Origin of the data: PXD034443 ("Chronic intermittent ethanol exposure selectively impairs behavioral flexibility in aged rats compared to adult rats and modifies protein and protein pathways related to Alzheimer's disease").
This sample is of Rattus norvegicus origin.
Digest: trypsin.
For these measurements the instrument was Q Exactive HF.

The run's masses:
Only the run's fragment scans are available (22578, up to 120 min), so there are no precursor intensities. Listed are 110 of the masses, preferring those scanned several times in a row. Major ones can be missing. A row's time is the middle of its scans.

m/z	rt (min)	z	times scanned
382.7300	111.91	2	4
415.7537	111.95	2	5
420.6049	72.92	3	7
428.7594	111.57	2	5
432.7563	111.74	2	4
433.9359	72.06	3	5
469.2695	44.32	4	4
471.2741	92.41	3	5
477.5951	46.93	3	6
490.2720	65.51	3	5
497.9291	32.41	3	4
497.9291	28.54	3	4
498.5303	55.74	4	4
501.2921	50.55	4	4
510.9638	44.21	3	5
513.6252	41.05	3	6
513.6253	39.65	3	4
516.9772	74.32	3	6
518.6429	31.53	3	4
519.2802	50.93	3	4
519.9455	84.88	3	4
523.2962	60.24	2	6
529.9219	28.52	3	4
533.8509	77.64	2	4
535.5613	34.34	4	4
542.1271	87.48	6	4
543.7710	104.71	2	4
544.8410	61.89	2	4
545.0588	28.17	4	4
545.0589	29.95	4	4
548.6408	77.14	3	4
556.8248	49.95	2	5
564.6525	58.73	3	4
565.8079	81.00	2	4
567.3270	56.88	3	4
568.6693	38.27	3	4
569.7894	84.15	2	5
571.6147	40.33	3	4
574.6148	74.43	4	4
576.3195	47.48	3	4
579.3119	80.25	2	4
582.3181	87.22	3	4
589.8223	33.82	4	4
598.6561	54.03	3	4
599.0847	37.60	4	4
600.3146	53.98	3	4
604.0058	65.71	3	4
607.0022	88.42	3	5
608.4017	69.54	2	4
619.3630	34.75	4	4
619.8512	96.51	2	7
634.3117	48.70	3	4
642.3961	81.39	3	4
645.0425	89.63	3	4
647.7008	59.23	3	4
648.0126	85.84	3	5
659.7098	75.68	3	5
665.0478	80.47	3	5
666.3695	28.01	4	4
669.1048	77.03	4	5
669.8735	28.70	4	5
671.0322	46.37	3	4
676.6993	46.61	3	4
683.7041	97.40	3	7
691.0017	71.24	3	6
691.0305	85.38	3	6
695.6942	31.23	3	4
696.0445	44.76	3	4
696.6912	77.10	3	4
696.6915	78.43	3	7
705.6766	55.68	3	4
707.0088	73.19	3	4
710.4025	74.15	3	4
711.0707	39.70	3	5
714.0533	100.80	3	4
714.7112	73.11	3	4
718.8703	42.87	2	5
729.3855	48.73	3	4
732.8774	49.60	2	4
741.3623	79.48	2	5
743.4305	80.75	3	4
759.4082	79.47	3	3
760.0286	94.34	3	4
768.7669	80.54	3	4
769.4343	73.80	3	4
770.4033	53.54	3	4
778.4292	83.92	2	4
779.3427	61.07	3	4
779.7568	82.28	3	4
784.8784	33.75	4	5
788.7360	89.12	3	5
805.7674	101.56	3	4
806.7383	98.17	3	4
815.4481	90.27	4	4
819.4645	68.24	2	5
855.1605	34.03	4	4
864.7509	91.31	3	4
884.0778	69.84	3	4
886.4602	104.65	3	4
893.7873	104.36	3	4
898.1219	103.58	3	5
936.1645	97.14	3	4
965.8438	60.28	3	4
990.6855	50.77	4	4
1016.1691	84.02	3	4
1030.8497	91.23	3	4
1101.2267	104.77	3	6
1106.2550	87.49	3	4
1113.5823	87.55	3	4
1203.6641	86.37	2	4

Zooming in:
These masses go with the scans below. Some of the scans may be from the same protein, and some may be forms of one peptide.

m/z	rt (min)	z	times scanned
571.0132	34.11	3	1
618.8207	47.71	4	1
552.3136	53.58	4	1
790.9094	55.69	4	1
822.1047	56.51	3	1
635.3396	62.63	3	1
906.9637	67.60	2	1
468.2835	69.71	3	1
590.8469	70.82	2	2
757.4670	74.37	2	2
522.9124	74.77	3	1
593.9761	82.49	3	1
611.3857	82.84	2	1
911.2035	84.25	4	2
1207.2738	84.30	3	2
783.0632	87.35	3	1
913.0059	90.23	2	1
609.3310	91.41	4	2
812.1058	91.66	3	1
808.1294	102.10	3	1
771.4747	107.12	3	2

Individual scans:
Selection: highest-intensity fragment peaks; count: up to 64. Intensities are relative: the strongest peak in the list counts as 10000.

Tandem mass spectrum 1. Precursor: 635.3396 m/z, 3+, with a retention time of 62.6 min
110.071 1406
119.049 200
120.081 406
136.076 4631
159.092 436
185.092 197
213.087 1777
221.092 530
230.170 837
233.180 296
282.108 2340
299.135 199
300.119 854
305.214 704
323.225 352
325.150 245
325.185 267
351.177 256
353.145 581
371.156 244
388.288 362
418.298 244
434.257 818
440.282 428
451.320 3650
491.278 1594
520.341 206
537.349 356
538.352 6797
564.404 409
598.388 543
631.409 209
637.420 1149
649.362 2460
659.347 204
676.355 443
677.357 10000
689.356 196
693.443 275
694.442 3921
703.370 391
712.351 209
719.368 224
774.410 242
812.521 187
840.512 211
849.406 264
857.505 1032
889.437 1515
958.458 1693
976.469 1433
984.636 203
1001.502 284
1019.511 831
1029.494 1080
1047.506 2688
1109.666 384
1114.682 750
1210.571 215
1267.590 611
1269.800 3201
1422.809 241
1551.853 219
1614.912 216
Fragment annotation: 451.32 [y1 +K[TMTpro]] | 538.35 [y2 +S] | 637.42 [y3 +V] | 694.44 [y4 +G] | 857.51 [y5 +Y] | 434.26 [b1 +[TMTpro]-E] | 491.28 [b2 +G] | 677.36 [b3 +W] | 774.41 [b4 +P] | 889.44 [b5 +D] | 976.47 [b6 +S] | 1047.51 [b7 +A] | 1210.57 [b8 +Y] | 1267.59 [b9 +G] | 520.34 [y2-H2O] | 659.35 [b3-H2O] | 958.46 [b6-H2O] | 1029.49 [b7-H2O] | 649.36 [a3] | 1019.51 [a7] | 185.09 [int. PD-CO] | 213.09 [int. PD] | 221.09 [int. YG] | 282.11 [int. PDS-H2O] | 300.12 [int. PDS] | 371.16 [int. PDSA] | 136.08 [Imm-Y] | 159.09 [Imm-W] | 305.21 [whole tag]
First choice: [TMTpro]-EGWPDSAYGVSK[TMTpro] (99%)

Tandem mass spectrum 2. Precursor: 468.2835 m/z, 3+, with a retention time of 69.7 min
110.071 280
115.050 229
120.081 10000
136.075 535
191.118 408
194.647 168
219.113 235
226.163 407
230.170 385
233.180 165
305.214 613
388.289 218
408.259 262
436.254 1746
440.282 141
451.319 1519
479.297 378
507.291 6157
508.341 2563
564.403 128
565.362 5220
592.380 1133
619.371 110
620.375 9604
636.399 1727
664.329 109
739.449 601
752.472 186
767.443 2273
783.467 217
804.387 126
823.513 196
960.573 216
Fragment annotation: 451.32 [y1 +K[TMTpro]] | 226.16 [y1^2+] | 508.34 [y2 +G] | 565.36 [y3 +G] | 636.40 [y4 +A] | 783.47 [y5 +F] | 436.25 [b1 +[TMTpro]-M] | 507.29 [b2 +A] | 620.38 [b3 +L] | 767.44 [b4 +F] | 619.37 [y4-NH3] | 408.26 [a1] | 479.30 [a2] | 592.38 [a3] | 739.45 [a4] | 115.05 [int. GG] | 191.12 [int. FA-CO] | 219.11 [int. FA] | 120.08 [Imm-F] | 305.21 [whole tag]
First choice: [TMTpro]-MALFAGGK[TMTpro] (99%)

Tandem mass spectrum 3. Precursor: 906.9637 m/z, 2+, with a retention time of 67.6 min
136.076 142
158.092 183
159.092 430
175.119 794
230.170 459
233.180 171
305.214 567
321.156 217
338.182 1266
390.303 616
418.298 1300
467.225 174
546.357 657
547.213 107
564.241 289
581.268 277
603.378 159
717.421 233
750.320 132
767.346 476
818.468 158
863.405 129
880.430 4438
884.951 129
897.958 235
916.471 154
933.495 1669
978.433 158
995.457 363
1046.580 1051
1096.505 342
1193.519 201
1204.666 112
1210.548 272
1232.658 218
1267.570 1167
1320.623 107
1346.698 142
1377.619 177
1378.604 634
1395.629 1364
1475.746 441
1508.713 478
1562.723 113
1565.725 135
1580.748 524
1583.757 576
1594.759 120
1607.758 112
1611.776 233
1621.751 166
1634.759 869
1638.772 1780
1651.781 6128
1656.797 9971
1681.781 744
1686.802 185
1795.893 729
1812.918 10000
Fragment annotation: 175.12 [y1 +R] | 338.18 [y2 +Y] | 467.23 [y3 +E] | 581.27 [y4 +N] | 767.35 [y5 +W] | 880.43 [y6 +L] | 995.46 [y7 +D] | 1096.51 [y8 +T] | 1210.55 [y9 +N] | 1267.57 [y10 +G] | 1395.63 [y11 +Q] | 418.30 [b1 +[TMTpro]-L] | 546.36 [b2 +Q] | 603.38 [b3 +G] | 717.42 [b4 +N] | 818.47 [b5 +T] | 933.50 [b6 +D] | 1046.58 [b7 +L] | 1232.66 [b8 +W] | 1346.70 [b9 +N] | 1475.75 [b10 +E] | 158.09 [y1-NH3] | 321.16 [y2-NH3] | 564.24 [y4-NH3] | 750.32 [y5-NH3] | 863.41 [y6-NH3] | 978.43 [y7-NH3] | 1193.52 [y9-NH3] | 1377.62 [y11-H2O] | 1378.60 [y11-NH3] | 916.47 [b6-NH3] | 390.30 [a1] | 1204.67 [a8] | 897.96 [precursor-H2O^2+] | 1812.92 [precursor] | 136.08 [Imm-Y] | 159.09 [Imm-W] | 305.21 [whole tag]
First choice: [TMTpro]-LQGNTDLWNEYR (99%)

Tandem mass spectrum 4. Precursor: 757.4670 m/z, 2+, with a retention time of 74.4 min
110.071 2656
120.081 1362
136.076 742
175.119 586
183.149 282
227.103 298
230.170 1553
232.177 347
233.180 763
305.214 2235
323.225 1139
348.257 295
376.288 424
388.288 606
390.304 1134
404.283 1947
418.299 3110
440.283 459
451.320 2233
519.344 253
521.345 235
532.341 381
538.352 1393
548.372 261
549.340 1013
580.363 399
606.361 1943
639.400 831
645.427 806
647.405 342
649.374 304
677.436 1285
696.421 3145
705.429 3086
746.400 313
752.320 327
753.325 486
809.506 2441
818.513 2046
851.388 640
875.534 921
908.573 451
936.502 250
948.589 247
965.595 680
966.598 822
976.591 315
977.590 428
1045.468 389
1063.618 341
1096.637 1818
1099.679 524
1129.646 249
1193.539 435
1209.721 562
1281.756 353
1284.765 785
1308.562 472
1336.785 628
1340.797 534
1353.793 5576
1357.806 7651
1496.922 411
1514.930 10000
Fragment annotation: 451.32 [y1 +K[TMTpro]] | 538.35 [y2 +S] | 639.40 [y3 +T] | 696.42 [y4 +G] | 809.51 [y5 +L] | 908.57 [y6 +V] | 965.60 [y7 +G] | 1096.64 [y8 +M] | 418.30 [b1 +[TMTpro]-L] | 549.34 [b2 +M] | 606.36 [b3 +G] | 705.43 [b4 +V] | 818.51 [b5 +L] | 875.53 [b6 +G] | 976.59 [b7 +T] | 1063.62 [b8 +S] | 390.30 [a1] | 521.35 [a2] | 677.44 [a4] | 948.59 [a7] | 305.21 [whole tag] | 966.60 [y7 isotope]
First choice: [TMTpro]-LMGVLGTSK[TMTpro] (99%)

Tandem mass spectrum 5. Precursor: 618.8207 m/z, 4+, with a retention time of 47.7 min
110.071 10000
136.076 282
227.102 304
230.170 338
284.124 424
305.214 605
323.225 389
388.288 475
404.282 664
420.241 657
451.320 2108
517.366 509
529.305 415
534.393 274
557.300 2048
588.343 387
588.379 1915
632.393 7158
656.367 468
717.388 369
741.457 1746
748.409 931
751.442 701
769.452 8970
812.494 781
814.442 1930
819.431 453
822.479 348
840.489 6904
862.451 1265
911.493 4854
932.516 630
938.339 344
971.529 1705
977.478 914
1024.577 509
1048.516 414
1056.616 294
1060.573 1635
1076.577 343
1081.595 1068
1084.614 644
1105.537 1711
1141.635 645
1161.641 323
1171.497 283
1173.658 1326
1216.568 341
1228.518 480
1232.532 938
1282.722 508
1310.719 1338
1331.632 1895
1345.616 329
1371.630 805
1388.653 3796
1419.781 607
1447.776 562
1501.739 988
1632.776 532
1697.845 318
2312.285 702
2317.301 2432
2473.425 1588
Fragment annotation: 451.32 [y1 +K[TMTpro]] | 588.38 [y2 +H] | 748.41 [y3 +C[Carbamidomethyl]] | 862.45 [y4 +N] | 977.48 [y5 +D] | 1048.52 [y6 +A] | 1105.54 [y7 +G] | 1331.63 [y9 +PE] | 1388.65 [y10 +G] | 1501.74 [y11 +I] | 1632.78 [y12 +M] | 404.28 [b1 +[TMTpro]-V] | 517.37 [b2 +L] | 632.39 [b3 +D] | 769.45 [b4 +H] | 840.49 [b5 +A] | 971.53 [b6 +M] | 1084.61 [b7 +I] | 1141.64 [b8 +G] | 1216.57 [y8-H2O] | 1371.63 [y10-NH3] | 751.44 [b4-H2O] | 822.48 [b5-H2O] | 741.46 [a4] | 812.49 [a5] | 1056.62 [a7] | 227.10 [int. PE] | 284.12 [int. GPE] | 110.07 [Imm-H] | 305.21 [whole tag]
First choice: [TMTpro]-VLDHAMIGPEGADNC[Carbamidomethyl]HK[TMTpro] (99%)
Probable second peptide in the scan: [TMTpro]-DHVYLQLHHLPPEQLATR/4 at m/z 618.59, with 557.30 [b2] | 588.34 [y5] | 656.37 [b3] | 717.39 [y6] | 814.44 [y7] | 819.43 [b4] | 911.49 [y8] | 932.52 [b5] | 1024.58 [y9] | 1060.57 [b6] | 1161.64 [y10] | 1173.66 [b7] | 1310.72 [b8] | 1447.78 [b9]

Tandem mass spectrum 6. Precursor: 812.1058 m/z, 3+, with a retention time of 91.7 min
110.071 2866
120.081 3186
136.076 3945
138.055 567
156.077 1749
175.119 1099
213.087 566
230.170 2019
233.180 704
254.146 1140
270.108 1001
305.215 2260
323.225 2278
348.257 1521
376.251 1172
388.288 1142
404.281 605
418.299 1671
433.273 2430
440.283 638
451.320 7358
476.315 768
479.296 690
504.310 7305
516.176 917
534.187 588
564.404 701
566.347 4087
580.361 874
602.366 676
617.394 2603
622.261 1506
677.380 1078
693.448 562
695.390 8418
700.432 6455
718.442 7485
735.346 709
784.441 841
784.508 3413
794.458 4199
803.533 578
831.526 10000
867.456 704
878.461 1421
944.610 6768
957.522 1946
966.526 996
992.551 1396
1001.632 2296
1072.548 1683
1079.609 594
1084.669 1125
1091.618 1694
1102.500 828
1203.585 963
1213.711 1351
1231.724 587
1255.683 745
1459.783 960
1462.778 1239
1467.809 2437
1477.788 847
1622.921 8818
Fragment annotation: 451.32 [y1 +K[TMTpro]] | 566.35 [y2 +D] | 695.39 [y3 +E] | 794.46 [y4 +V] | 957.52 [y5 +Y] | 1072.55 [y6 +D] | 1203.59 [y7 +M] | 376.25 [b1 +[TMTpro]-A] | 504.31 [b2 +Q] | 617.39 [b3 +L] | 718.44 [b4 +T] | 831.53 [b5 +L] | 944.61 [b6 +L] | 1001.63 [b7 +G] | 1231.72 [b9 +TE] | 1477.79 [b11 +MD] | 677.38 [y3-H2O] | 700.43 [b4-H2O] | 1084.67 [b8-H2O] | 1213.71 [b9-H2O] | 1459.78 [b11-H2O] | 348.26 [a1] | 476.32 [a2] | 803.53 [a5] | 136.08 [Imm-Y] | 305.22 [whole tag]
First choice: [TMTpro]-AQLTLLGTEMDYVEDK[TMTpro] (99%)

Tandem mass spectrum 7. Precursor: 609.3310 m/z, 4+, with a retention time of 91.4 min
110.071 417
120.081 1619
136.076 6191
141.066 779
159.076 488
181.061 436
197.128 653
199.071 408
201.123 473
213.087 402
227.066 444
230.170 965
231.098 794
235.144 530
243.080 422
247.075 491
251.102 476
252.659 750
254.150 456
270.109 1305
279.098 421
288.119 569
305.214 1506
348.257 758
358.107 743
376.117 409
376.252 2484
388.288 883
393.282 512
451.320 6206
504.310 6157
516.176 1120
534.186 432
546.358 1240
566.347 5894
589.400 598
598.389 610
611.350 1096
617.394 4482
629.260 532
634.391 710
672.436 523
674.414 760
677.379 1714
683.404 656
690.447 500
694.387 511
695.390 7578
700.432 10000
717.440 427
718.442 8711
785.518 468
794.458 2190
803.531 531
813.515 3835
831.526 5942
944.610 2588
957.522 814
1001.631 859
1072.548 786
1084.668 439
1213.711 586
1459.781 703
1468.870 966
Same neutral mass as scan 6, in a different charge state and at about the same time. Recurring here: scan 6's b6, b7, y1, y2, y3, y4, y5 and y6.
Fragment annotation: 451.32 [y1 +K[TMTpro]] | 566.35 [y2 +D] | 695.39 [y3 +E] | 794.46 [y4 +V] | 957.52 [y5 +Y] | 1072.55 [y6 +D] | 376.25 [b1 +[TMTpro]-A] | 504.31 [b2 +Q] | 617.39 [b3 +L] | 718.44 [b4 +T] | 831.53 [b5 +L] | 944.61 [b6 +L] | 1001.63 [b7 +G] | 677.38 [y3-H2O] | 700.43 [b4-H2O] | 813.52 [b5-H2O] | 1084.67 [b8-H2O] | 1213.71 [b9-H2O] | 1459.78 [b11-H2O] | 348.26 [a1] | 589.40 [a3] | 690.45 [a4] | 803.53 [a5] | 141.07 [int. GT-H2O] | 159.08 [int. GT] | 213.09 [int. TE-H2O] | 231.10 [int. TE] | 247.08 [int. MD] | 251.10 [int. DY-CO] | 270.11 [int. GTE-H2O] | 279.10 [int. DY] | 288.12 [int. GTE] | 358.11 [int. EMD-H2O] | 376.12 [int. EMD] | 136.08 [Imm-Y] | 305.21 [whole tag]
First choice: [TMTpro]-AQLTLLGTEMDYVEDK[TMTpro] (99%)

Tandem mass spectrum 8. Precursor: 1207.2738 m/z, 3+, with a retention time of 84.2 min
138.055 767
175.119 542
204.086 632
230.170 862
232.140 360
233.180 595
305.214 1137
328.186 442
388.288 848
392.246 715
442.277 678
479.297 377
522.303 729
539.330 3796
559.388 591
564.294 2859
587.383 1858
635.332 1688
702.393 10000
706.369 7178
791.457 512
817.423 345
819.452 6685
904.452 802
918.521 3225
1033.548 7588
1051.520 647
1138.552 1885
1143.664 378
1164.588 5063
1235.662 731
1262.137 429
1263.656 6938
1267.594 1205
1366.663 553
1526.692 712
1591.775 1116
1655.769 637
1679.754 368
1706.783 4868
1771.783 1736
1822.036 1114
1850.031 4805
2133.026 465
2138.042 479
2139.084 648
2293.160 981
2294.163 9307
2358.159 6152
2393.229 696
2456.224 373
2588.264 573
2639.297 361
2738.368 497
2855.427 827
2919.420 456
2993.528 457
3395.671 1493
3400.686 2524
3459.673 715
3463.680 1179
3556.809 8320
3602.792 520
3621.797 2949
Fragment annotation: 175.12 [y1 +R] | 232.14 [y2 +G] | 442.28 [y4 +PL] | 539.33 [y5 +P] | 702.39 [y6 +Y] | 817.42 [y7 +D] | 904.45 [y8 +S] | 1051.52 [y9 +F] | 1138.55 [y10 +S] | 1267.59 [y11 +E] | 1366.66 [y12 +V] | 1526.69 [y13 +C[Carbamidomethyl]] | 2456.22 [y19] | 392.25 [b1 +[TMTpro]-S] | 564.29 [b3 +GD] | 635.33 [b4 +A] | 706.37 [b5 +A] | 819.45 [b6 +I] | 918.52 [b7 +V] | 1033.55 [b8 +D] | 1164.59 [b9 +M] | 1263.66 [b10 +V] | 1850.03 [b13 +PGK[TMTpro]] | 522.30 [y5-NH3] | 1706.78 [y15-CH4SO] | 2139.08 [y16-CH4SO] | 2293.16 [y18-CH4SO] | 791.46 [a6] | 1235.66 [a10] | 1822.04 [a13] | 328.19 [int. IVD] | 587.38 [int. PGK[TMTpro]] | 305.21 [whole tag]
First choice: [TMTpro]-SGDAAIVDMVPGK[TMTpro]PM[Oxidation]C[Carbamidomethyl]VESFSDYPPLGR (99%)

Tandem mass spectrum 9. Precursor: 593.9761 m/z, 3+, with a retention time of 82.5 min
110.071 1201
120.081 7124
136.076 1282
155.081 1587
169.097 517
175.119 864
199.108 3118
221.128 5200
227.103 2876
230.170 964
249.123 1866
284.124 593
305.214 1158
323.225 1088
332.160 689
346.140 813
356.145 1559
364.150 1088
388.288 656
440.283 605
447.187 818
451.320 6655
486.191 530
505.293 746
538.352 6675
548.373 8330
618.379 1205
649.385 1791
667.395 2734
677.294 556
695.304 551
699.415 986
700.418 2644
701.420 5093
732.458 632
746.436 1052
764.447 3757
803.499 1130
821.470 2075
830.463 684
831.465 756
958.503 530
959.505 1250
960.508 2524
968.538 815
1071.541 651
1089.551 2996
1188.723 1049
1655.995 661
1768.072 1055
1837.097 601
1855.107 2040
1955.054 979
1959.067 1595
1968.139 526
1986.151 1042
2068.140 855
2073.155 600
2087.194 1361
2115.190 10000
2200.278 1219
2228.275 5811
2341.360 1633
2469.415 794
Fragment annotation: 451.32 [y1 +K[TMTpro]] | 538.35 [y2 +S] | 667.40 [y3 +E] | 764.45 [y4 +P] | 821.47 [y5 +G] | 968.54 [y6 +F] | 249.12 [b2 +TF] | 649.39 [y3-H2O] | 746.44 [y4-H2O] | 332.16 [b3-H2O] | 695.30 [b6-H2O] | 221.13 [a2] | 284.12 [int. GPE] | 346.14 [int. TFD-H2O] | 364.15 [int. TFD] | 120.08 [Imm-F] | 305.21 [whole tag]
First choice: TFTFDTVFGPESK[TMTpro] (99%)

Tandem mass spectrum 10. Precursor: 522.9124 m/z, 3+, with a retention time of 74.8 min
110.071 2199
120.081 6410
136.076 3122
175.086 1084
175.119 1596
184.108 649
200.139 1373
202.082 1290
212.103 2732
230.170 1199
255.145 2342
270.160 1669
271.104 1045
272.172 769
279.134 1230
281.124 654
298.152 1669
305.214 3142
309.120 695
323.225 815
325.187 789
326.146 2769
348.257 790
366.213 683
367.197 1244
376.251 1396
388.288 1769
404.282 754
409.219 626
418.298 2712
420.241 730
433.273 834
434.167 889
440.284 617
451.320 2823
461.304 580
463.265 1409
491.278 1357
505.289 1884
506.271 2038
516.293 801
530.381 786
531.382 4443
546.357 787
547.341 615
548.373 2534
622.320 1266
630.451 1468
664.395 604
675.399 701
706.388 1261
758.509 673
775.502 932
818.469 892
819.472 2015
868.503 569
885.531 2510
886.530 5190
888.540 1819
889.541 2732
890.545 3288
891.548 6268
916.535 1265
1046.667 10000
Fragment annotation: -
First choice: unidentified

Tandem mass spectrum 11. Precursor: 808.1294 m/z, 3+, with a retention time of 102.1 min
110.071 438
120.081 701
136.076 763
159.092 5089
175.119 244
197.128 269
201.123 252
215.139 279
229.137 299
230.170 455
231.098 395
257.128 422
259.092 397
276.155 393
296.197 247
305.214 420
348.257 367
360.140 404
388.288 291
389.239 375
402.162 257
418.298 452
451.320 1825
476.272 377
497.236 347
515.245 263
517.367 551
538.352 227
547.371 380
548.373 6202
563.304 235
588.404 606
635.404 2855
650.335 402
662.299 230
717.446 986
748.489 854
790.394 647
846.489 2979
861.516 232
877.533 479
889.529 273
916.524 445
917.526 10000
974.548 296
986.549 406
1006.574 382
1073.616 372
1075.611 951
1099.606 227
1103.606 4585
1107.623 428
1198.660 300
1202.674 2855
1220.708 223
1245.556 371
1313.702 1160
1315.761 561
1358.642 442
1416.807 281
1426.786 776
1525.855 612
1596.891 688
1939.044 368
Fragment annotation: 451.32 [y1 +K[TMTpro]] | 548.37 [y2 +P] | 635.40 [y3 +S] | 748.49 [y4 +L] | 877.53 [y5 +E] | 1006.57 [y6 +E] | 1107.62 [y7 +T] | 1220.71 [y8 +L] | 418.30 [b1 +[TMTpro]-L] | 517.37 [b2 +V] | 588.40 [b3 +A] | 717.45 [b4 +E] | 846.49 [b5 +E] | 917.53 [b6 +A] | 1103.61 [b7 +W] | 1202.67 [b8 +V] | 1315.76 [b9 +L] | 1416.81 [b10 +T] | 889.53 [a6] | 1075.61 [a7] | 197.13 [int. LT-H2O] | 201.12 [int. LS] | 215.14 [int. LT] | 231.10 [int. TE] | 259.09 [int. EE] | 360.14 [int. TEE] | 159.09 [Imm-W] | 305.21 [whole tag]
First choice: [TMTpro]-LVAEEAWVLTEELSPK[TMTpro] (99%)

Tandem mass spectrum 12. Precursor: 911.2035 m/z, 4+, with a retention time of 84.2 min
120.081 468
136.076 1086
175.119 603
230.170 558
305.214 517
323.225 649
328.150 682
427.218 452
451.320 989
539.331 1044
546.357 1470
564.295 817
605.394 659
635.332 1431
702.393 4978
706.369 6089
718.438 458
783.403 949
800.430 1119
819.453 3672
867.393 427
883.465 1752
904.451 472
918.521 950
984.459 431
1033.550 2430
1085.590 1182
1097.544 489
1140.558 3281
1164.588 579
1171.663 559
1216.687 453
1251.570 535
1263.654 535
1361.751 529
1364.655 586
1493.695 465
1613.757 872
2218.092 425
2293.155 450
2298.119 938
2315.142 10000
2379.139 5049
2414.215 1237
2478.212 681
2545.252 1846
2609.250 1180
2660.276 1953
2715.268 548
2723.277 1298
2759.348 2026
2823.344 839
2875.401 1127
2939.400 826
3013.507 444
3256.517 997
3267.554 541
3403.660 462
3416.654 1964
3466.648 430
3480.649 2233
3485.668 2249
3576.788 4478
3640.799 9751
Fragment annotation: 175.12 [y1 +R] | 539.33 [y5] | 702.39 [y6 +Y] | 904.45 [y8 +SD] | 2379.14 [y18] | 2478.21 [y19 +V] | 2609.25 [y20 +M] | 2823.34 [y22 +VD] | 564.30 [b3 +[TMTpro]-SGD] | 635.33 [b4 +A] | 706.37 [b5 +A] | 819.45 [b6 +I] | 918.52 [b7 +V] | 1033.55 [b8 +D] | 1164.59 [b9 +M] | 1263.65 [b10 +V] | 120.08 [Imm-F] | 136.08 [Imm-Y] | 305.21 [whole tag]
First choice: [TMTpro]-SGDAAIVDMVP[Oxidation]GK[TMTpro]PMC[Carbamidomethyl]VESFSDYPPLGR, carrying a sodium ion in place of a proton (+21.982 Da) at an undetermined site (20%); [TMTpro]-SGDAAIVDMVPGK[TMTpro]PM[Oxidation]C[Carbamidomethyl]VESFSDYPPLGR, carrying a sodium ion in place of a proton (+21.982 Da) at an undetermined site (20%)
Positional isomers that this scan does not fully resolve.

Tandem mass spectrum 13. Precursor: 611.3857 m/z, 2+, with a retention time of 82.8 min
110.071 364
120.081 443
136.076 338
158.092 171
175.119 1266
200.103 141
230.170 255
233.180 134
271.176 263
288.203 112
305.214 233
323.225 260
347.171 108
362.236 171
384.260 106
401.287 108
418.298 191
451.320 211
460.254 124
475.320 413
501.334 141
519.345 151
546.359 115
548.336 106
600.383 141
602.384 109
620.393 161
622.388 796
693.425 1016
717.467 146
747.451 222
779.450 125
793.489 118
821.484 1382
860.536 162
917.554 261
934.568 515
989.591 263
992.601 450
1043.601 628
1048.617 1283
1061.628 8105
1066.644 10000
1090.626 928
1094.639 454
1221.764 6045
Fragment annotation: 175.12 [y1 +R] | 288.20 [y2 +I] | 401.29 [y3 +L] | 600.38 [y5 +AQ] | 747.45 [y6 +F] | 860.54 [y7 +L] | 362.24 [b1 +[TMTpro]-G] | 475.32 [b2 +L] | 622.39 [b3 +F] | 693.43 [b4 +A] | 821.48 [b5 +Q] | 934.57 [b6 +L] | 158.09 [y1-NH3] | 271.18 [y2-NH3] | 384.26 [y3-NH3] | 793.49 [a5] | 602.38 [precursor-H2O^2+] | 1221.76 [precursor] | 120.08 [Imm-F] | 305.21 [whole tag]
First choice: [TMTpro]-GLFAQLIR (99%)

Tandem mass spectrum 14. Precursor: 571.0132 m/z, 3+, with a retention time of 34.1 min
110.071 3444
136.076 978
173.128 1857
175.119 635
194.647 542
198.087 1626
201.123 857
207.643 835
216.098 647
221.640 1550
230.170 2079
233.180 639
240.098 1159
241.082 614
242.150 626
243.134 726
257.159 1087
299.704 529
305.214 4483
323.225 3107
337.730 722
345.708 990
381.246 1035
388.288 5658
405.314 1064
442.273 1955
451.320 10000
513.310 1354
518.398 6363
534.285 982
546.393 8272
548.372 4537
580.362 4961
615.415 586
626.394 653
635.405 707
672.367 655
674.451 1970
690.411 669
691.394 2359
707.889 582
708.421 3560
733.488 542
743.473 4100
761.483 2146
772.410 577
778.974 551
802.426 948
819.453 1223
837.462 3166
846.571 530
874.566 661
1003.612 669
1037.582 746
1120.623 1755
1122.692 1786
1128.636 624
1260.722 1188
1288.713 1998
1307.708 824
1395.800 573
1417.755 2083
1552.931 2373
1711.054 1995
Fragment annotation: 451.32 [y1 +K[TMTpro]] | 580.36 [y2 +E] | 708.42 [y3 +Q] | 837.46 [y4 +E] | 1037.58 [y6 +SL] | 546.39 [b2 +K[TMTpro]L] | 674.45 [b3 +Q] | 337.73 [b3^2+] | 761.48 [b4 +S] | 381.25 [b4^2+] | 874.57 [b5 +L] | 1003.61 [b6 +E] | 1260.72 [b8 +QE] | 690.41 [y3-H2O] | 691.39 [y3-NH3] | 345.71 [y3-H2O^2+] | 819.45 [y4-H2O] | 743.47 [b4-H2O] | 405.31 [a1] | 518.40 [a2] | 733.49 [a4] | 846.57 [a5] | 173.13 [int. SL-CO] | 198.09 [int. QS-H2O] | 201.12 [int. SL] | 216.10 [int. QS] | 242.15 [int. LQ] | 243.13 [int. LE] | 305.21 [whole tag]
First choice: K[TMTpro]LQSLEQEK[TMTpro] (90%)

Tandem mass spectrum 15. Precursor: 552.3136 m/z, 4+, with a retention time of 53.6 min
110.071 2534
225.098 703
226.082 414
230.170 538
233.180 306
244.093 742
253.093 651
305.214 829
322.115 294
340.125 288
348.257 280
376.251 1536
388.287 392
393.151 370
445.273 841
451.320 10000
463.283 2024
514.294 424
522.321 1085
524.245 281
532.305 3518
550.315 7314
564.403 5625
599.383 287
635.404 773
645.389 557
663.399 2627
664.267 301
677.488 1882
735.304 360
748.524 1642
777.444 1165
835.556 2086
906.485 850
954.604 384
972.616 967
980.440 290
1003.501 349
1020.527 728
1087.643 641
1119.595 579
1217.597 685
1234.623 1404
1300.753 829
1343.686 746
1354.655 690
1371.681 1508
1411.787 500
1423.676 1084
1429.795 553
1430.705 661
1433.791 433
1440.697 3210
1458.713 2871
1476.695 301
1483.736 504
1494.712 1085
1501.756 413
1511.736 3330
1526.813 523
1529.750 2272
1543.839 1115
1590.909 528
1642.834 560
Fragment annotation: 451.32 [y1 +K[TMTpro]] | 564.40 [y2 +L] | 677.49 [y3 +L] | 748.52 [y4 +A] | 835.56 [y5 +S] | 972.62 [y6 +H] | 1087.64 [y7 +D] | 1300.75 [y9 +NV] | 1429.80 [y10 +E] | 1543.84 [y11 +N] | 376.25 [b1 +[TMTpro]-A] | 463.28 [b2 +S] | 550.32 [b3 +S] | 663.40 [b4 +L] | 777.44 [b5 +N] | 906.49 [b6 +E] | 1020.53 [b7 +N] | 1119.60 [b8 +V] | 1234.62 [b9 +D] | 1371.68 [b10 +H] | 1458.71 [b11 +S] | 1529.75 [b12 +A] | 1642.83 [b13 +L] | 954.60 [y6-H2O] | 1411.79 [y10-H2O] | 1526.81 [y11-NH3] | 445.27 [b2-H2O] | 532.31 [b3-H2O] | 645.39 [b4-H2O] | 1003.50 [b7-NH3] | 1217.60 [b9-NH3] | 1354.66 [b10-NH3] | 1440.70 [b11-H2O] | 1511.74 [b12-H2O] | 348.26 [a1] | 522.32 [a3] | 635.40 [a4] | 1343.69 [a10] | 1501.76 [a12] | 225.10 [int. HS] | 226.08 [int. NE-H2O] | 244.09 [int. NE] | 253.09 [int. DH] | 322.12 [int. DHS-H2O] | 340.13 [int. DHS] | 110.07 [Imm-H] | 305.21 [whole tag]
First choice: [TMTpro]-ASSLNENVDHSALLK[TMTpro] (99%)

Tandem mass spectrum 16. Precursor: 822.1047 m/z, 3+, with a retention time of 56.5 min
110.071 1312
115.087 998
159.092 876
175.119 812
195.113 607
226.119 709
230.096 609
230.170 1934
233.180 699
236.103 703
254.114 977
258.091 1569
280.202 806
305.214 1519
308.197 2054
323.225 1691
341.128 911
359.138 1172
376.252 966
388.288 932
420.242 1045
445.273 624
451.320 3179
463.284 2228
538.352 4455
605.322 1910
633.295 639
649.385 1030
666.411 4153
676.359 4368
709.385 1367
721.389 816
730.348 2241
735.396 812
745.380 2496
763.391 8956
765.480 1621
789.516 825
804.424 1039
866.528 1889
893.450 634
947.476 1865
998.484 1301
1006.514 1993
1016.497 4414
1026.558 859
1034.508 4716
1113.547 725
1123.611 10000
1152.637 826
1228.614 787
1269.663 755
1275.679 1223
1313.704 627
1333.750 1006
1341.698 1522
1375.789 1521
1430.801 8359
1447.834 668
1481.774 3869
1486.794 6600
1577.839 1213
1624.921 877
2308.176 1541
Fragment annotation: 451.32 [y1 +K[TMTpro]] | 538.35 [y2 +S] | 666.41 [y3 +Q] | 765.48 [y4 +V] | 866.53 [y5 +T] | 1026.56 [y6 +C[Carbamidomethyl]] | 1123.61 [y7 +P] | 1333.75 [y9 +PL] | 1430.80 [y10 +P] | 420.24 [b1 +[TMTpro]-D] | 605.32 [b3 +NA] | 676.36 [b4 +A] | 763.39 [b5 +S] | 947.48 [b7 +PS] | 1034.51 [b8 +S] | 1228.61 [b10 +PP] | 1341.70 [b11 +L] | 649.39 [y3-NH3] | 745.38 [b5-H2O] | 1016.50 [b8-H2O] | 1113.55 [b9-H2O] | 735.40 [a5] | 1006.51 [a8] | 1313.70 [a11] | 195.11 [int. PP] | 230.10 [int. PC[Carbamidomethyl]-CO] | 258.09 [int. PC[Carbamidomethyl]] | 308.20 [int. PPL] | 341.13 [int. PC[Carbamidomethyl]T-H2O] | 359.14 [int. PC[Carbamidomethyl]T] | 305.21 [whole tag]
First choice: [TMTpro]-DNAASPSSPPLPC[Carbamidomethyl]TVQSK[TMTpro] (99%)

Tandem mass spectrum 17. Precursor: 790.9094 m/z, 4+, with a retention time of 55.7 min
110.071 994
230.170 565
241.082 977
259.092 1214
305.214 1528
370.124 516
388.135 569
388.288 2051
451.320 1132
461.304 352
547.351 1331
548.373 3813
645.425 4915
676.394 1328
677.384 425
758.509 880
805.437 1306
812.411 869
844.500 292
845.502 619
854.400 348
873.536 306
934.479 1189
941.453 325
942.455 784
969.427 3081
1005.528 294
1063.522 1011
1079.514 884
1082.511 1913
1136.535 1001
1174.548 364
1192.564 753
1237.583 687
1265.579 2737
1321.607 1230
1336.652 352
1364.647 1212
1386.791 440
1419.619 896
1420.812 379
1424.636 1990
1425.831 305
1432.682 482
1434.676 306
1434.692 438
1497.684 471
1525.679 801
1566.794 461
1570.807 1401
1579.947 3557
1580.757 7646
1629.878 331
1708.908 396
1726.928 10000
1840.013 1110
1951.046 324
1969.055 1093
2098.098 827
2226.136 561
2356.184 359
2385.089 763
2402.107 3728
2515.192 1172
Fragment annotation: 451.32 [y1 +K[TMTpro]] | 548.37 [y2 +P] | 645.43 [y3 +P] | 758.51 [y4 +L] | 873.54 [y5 +D] | 1386.79 [y9] | 1629.88 [y11 +NE] | 1726.93 [y12 +P] | 1840.01 [y13 +I] | 1969.06 [y14 +E] | 2098.10 [y15 +E] | 2356.18 [y17 +EE] | 547.35 [b2 +NK[TMTpro]] | 676.39 [b3 +E] | 805.44 [b4 +E] | 934.48 [b5 +E] | 1063.52 [b6 +E] | 1192.56 [b7 +E] | 1321.61 [b8 +E] | 1434.69 [b9 +I] | 1708.91 [y12-H2O] | 1951.05 [y14-H2O] | 1174.55 [b7-H2O] | 2385.09 [b17-H2O] | 241.08 [int. EE-H2O] | 259.09 [int. EE] | 370.12 [int. EEE-H2O] | 388.14 [int. EEE] | 305.21 [whole tag]
First choice: NK[TMTpro]EEEEEEIPNEIREDDLPPK[TMTpro] (99%)

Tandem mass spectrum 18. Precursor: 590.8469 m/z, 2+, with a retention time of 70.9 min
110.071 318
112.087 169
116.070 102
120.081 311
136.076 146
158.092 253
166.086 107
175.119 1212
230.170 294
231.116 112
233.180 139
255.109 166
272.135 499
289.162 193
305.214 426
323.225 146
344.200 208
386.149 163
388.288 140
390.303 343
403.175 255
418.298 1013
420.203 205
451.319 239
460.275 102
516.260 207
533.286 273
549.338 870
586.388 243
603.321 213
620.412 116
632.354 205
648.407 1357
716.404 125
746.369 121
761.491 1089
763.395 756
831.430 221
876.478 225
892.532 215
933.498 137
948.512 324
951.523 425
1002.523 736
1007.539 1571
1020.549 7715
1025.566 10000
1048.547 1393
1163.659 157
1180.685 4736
Fragment annotation: 175.12 [y1 +R] | 289.16 [y2 +N] | 420.20 [y3 +M] | 533.29 [y4 +L] | 632.35 [y5 +V] | 763.40 [y6 +M] | 418.30 [b1 +[TMTpro]-I] | 549.34 [b2 +M] | 648.41 [b3 +V] | 761.49 [b4 +L] | 892.53 [b5 +M] | 158.09 [y1-NH3] | 272.14 [y2-NH3] | 403.18 [y3-NH3] | 516.26 [y4-NH3] | 746.37 [y6-NH3] | 390.30 [a1] | 620.41 [a3] | 1180.69 [precursor] | 344.20 [int. MVL] | 112.09 [Imm-R-NH3] | 305.21 [whole tag]
First choice: [TMTpro]-IMVLMNR (99%)

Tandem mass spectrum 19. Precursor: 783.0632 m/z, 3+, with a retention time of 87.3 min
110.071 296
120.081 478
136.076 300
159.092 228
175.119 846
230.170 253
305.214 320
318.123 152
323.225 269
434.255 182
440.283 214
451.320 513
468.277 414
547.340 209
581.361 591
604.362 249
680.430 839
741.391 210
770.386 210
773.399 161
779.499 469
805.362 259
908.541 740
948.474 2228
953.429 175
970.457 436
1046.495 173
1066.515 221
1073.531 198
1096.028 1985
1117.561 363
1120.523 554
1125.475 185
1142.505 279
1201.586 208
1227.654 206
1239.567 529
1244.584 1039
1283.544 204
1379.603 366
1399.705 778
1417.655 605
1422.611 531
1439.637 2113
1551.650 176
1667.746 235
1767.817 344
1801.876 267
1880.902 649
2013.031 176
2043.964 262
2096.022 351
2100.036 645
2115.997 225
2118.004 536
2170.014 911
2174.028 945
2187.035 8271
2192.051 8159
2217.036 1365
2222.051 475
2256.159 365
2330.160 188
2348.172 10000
Fragment annotation: 175.12 [y1 +R] | 948.47 [y8] | 1120.52 [y10 +GD] | 1439.64 [y13 +PAE[Cation:Na]] | 1667.75 [y15 +VE] | 468.28 [b1 +[TMTpro]-Y] | 581.36 [b2 +L] | 680.43 [b3 +V] | 779.50 [b4 +V] | 908.54 [b5 +E] | 1227.65 [b8 +PAE[Cation:Na]] | 1399.71 [b10 +GD] | 2013.03 [b16] | 318.12 [y2-NH3] | 1422.61 [y13-NH3] | 1551.65 [y14-NH3] | 440.28 [a1] | 136.08 [Imm-Y] | 305.21 [whole tag]
First choice: [TMTpro]-YLVVEPAEGDGALC[Carbamidomethyl]LVC[Carbamidomethyl]R with a sodium ion in place of a proton (+21.982 Da) (unlocalised) (90%)

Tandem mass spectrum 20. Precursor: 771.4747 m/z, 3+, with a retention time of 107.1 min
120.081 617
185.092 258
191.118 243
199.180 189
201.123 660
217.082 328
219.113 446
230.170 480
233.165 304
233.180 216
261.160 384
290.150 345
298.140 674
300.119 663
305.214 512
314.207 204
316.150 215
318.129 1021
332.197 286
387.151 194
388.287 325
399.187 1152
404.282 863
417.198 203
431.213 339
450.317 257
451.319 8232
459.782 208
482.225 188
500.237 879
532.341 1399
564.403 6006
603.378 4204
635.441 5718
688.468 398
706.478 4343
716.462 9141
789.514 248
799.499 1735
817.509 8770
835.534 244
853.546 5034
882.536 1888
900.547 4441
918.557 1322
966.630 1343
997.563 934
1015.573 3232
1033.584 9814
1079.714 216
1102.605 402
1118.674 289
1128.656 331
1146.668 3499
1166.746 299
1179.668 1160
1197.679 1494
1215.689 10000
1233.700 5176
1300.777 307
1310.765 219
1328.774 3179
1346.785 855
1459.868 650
Fragment annotation: 451.32 [y1 +K[TMTpro]] | 564.40 [y2 +L] | 635.44 [y3 +A] | 706.48 [y4 +A] | 853.55 [y5 +F] | 966.63 [y6 +I] | 1079.71 [y7 +L] | 1166.75 [y8 +S] | 404.28 [b1 +[TMTpro]-V] | 532.34 [b2 +Q] | 603.38 [b3 +A] | 716.46 [b4 +L] | 817.51 [b5 +T] | 918.56 [b6 +T] | 1033.58 [b7 +D] | 1146.67 [b8 +I] | 1233.70 [b9 +S] | 1346.79 [b10 +L] | 1459.87 [b11 +I] | 688.47 [y4-H2O] | 799.50 [b5-H2O] | 900.55 [b6-H2O] | 1015.57 [b7-H2O] | 1128.66 [b8-H2O] | 1215.69 [b9-H2O] | 1328.77 [b10-H2O] | 789.51 [a5] | 1118.67 [a8] | 191.12 [int. FA-CO] | 201.12 [int. IS] | 217.08 [int. TD] | 219.11 [int. FA] | 233.17 [int. IF-CO] | 261.16 [int. IF] | 290.15 [int. FAA] | 298.14 [int. DIS-H2O] | 300.12 [int. TTD-H2O] | 314.21 [int. ISL] | 316.15 [int. DIS] | 318.13 [int. TTD] | 332.20 [int. IFA] | 417.20 [int. TDIS] | 431.21 [int. LTTD] | 120.08 [Imm-F] | 305.21 [whole tag]
First choice: [TMTpro]-VQALTTDISLIFAALK[TMTpro] (99%)

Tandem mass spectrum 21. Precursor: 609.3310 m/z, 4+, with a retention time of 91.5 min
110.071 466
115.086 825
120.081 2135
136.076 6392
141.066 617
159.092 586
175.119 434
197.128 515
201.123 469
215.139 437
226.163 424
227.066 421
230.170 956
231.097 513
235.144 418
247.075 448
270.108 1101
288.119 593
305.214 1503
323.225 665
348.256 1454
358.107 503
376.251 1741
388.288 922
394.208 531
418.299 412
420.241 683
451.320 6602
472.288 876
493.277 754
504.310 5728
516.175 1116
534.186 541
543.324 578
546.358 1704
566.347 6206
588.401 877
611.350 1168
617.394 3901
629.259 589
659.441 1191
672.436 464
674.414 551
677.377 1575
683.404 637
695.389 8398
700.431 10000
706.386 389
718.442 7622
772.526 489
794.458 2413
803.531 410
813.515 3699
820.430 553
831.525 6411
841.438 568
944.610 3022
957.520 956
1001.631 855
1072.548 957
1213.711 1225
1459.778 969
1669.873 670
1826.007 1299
Same precursor as scan 7 and at about the same time. Shared peaks include that scan's b6, b7, y1, y2, y3, y4, y5 and y6.
Fragment annotation: 451.32 [y1 +K[TMTpro]] | 226.16 [y1^2+] | 566.35 [y2 +D] | 695.39 [y3 +E] | 794.46 [y4 +V] | 957.52 [y5 +Y] | 1072.55 [y6 +D] | 376.25 [b1 +[TMTpro]-A] | 504.31 [b2 +Q] | 617.39 [b3 +L] | 718.44 [b4 +T] | 831.53 [b5 +L] | 944.61 [b6 +L] | 1001.63 [b7 +G] | 677.38 [y3-H2O] | 700.43 [b4-H2O] | 813.52 [b5-H2O] | 1213.71 [b9-H2O] | 1459.78 [b11-H2O] | 348.26 [a1] | 803.53 [a5] | 197.13 [int. LT-H2O] | 215.14 [int. LT] | 231.10 [int. TE] | 247.08 [int. MD] | 270.11 [int. GTE-H2O] | 288.12 [int. GTE] | 136.08 [Imm-Y] | 305.21 [whole tag]
First choice: [TMTpro]-AQLTLLGTEMDYVEDK[TMTpro] (99%)

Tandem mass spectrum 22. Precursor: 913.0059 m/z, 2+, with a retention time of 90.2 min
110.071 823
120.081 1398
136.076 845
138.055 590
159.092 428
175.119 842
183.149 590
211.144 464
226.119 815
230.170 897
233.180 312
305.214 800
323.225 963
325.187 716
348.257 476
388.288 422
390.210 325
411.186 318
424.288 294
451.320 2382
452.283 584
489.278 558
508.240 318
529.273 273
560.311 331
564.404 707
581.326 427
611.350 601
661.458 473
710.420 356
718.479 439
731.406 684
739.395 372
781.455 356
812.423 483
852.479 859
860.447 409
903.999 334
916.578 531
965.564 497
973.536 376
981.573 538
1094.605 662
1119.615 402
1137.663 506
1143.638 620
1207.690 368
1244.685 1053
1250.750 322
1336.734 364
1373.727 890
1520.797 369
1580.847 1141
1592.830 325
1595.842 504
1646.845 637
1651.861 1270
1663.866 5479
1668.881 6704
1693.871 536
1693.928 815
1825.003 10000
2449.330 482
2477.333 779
Fragment annotation: 175.12 [y1 +R] | 489.28 [y4 +LSN] | 731.41 [y6 +LE] | 860.45 [y7 +E] | 973.54 [y8 +I] | 1143.64 [y10 +GL] | 1244.69 [y11 +T] | 1373.73 [y12 +E] | 452.28 [b1 +[TMTpro]-F] | 581.33 [b2 +E] | 739.40 [b4 +TG] | 852.48 [b5 +L] | 965.56 [b6 +I] | 1094.61 [b7 +E] | 1207.69 [b8 +L] | 1336.73 [b9 +E] | 424.29 [a1] | 904.00 [precursor-H2O^2+] | 1825.00 [precursor] | 120.08 [Imm-F] | 305.21 [whole tag]
First choice: [TMTpro]-FETGLIELELSNR (99%)

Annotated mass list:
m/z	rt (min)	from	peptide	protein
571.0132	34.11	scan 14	K[TMTpro]LQSLEQEK[TMTpro]	Ppp1r9b
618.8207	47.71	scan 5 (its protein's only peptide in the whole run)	[TMTpro]-VLDHAMIGPEGADNC[Carbamidomethyl]HK[TMTpro]	Ctnnbl1 (rests on one peptide)
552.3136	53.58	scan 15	[TMTpro]-ASSLNENVDHSALLK[TMTpro]	Ppp1r9b
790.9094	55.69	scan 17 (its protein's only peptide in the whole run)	NK[TMTpro]EEEEEEIPNEIREDDLPPK[TMTpro]	Igsf11 (rests on one peptide)
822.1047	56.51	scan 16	[TMTpro]-DNAASPSSPPLPC[Carbamidomethyl]TVQSK[TMTpro]	Bltp1
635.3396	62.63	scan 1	[TMTpro]-EGWPDSAYGVSK[TMTpro]	Cbr3
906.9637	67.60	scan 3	[TMTpro]-LQGNTDLWNEYR	Epm2aip1
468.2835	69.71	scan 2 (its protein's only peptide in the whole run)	[TMTpro]-MALFAGGK[TMTpro]	Tmed4 (rests on one peptide)
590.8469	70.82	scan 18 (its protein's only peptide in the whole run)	[TMTpro]-IMVLMNR	Trappc12 (rests on one peptide)
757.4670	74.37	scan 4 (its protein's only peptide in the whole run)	[TMTpro]-LMGVLGTSK[TMTpro]	Phka1 (rests on one peptide)
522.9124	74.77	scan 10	unknown	-
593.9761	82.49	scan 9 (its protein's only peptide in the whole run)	TFTFDTVFGPESK[TMTpro]	Kif3a (rests on one peptide)
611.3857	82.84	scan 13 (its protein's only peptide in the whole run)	[TMTpro]-GLFAQLIR	Slc25a33 (rests on one peptide)
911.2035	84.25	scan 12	[TMTpro]-SGDAAIVDMVP[Oxidation]GK[TMTpro]PMC[Carbamidomethyl]VESFSDYPPLGR with a sodium ion in place of a proton (+21.982 Da) (unlocalised) (only a guess)	Eef1a1, if the peptide is right
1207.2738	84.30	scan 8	[TMTpro]-SGDAAIVDMVPGK[TMTpro]PM[Oxidation]C[Carbamidomethyl]VESFSDYPPLGR	Eef1a1
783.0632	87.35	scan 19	[TMTpro]-YLVVEPAEGDGALC[Carbamidomethyl]LVC[Carbamidomethyl]R with a sodium ion in place of a proton (+21.982 Da) (unlocalised)	Epm2aip1
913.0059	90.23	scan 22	[TMTpro]-FETGLIELELSNR	Bltp1
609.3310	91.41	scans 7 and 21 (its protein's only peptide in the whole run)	[TMTpro]-AQLTLLGTEMDYVEDK[TMTpro]	Isca1 (rests on one peptide)
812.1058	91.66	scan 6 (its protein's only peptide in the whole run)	[TMTpro]-AQLTLLGTEMDYVEDK[TMTpro]	Isca1 (rests on one peptide)
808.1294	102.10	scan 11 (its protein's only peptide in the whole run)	[TMTpro]-LVAEEAWVLTEELSPK[TMTpro]	Baiap3 (rests on one peptide)
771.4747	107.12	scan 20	[TMTpro]-VQALTTDISLIFAALK[TMTpro]	Larp1

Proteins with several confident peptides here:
- Scans 3 and 19: 2 peptides of RCG25289 (Epm2aip1, A6I3J2). These scans cover residues 26-43 and 511-522 of its 640 residues.
- Scans 14 and 15: 2 peptides of Neurabin-2 (Ppp1r9b, O35274). These scans cover residues 98-112 and 691-699 of its 817 residues.
- Scans 16 and 22: 2 peptides of Bridge-like lipid transfer protein family member 1 (Bltp1, A0A096MJT6). These scans cover residues 3178-3190 and 3939-3956 of its 5027 residues.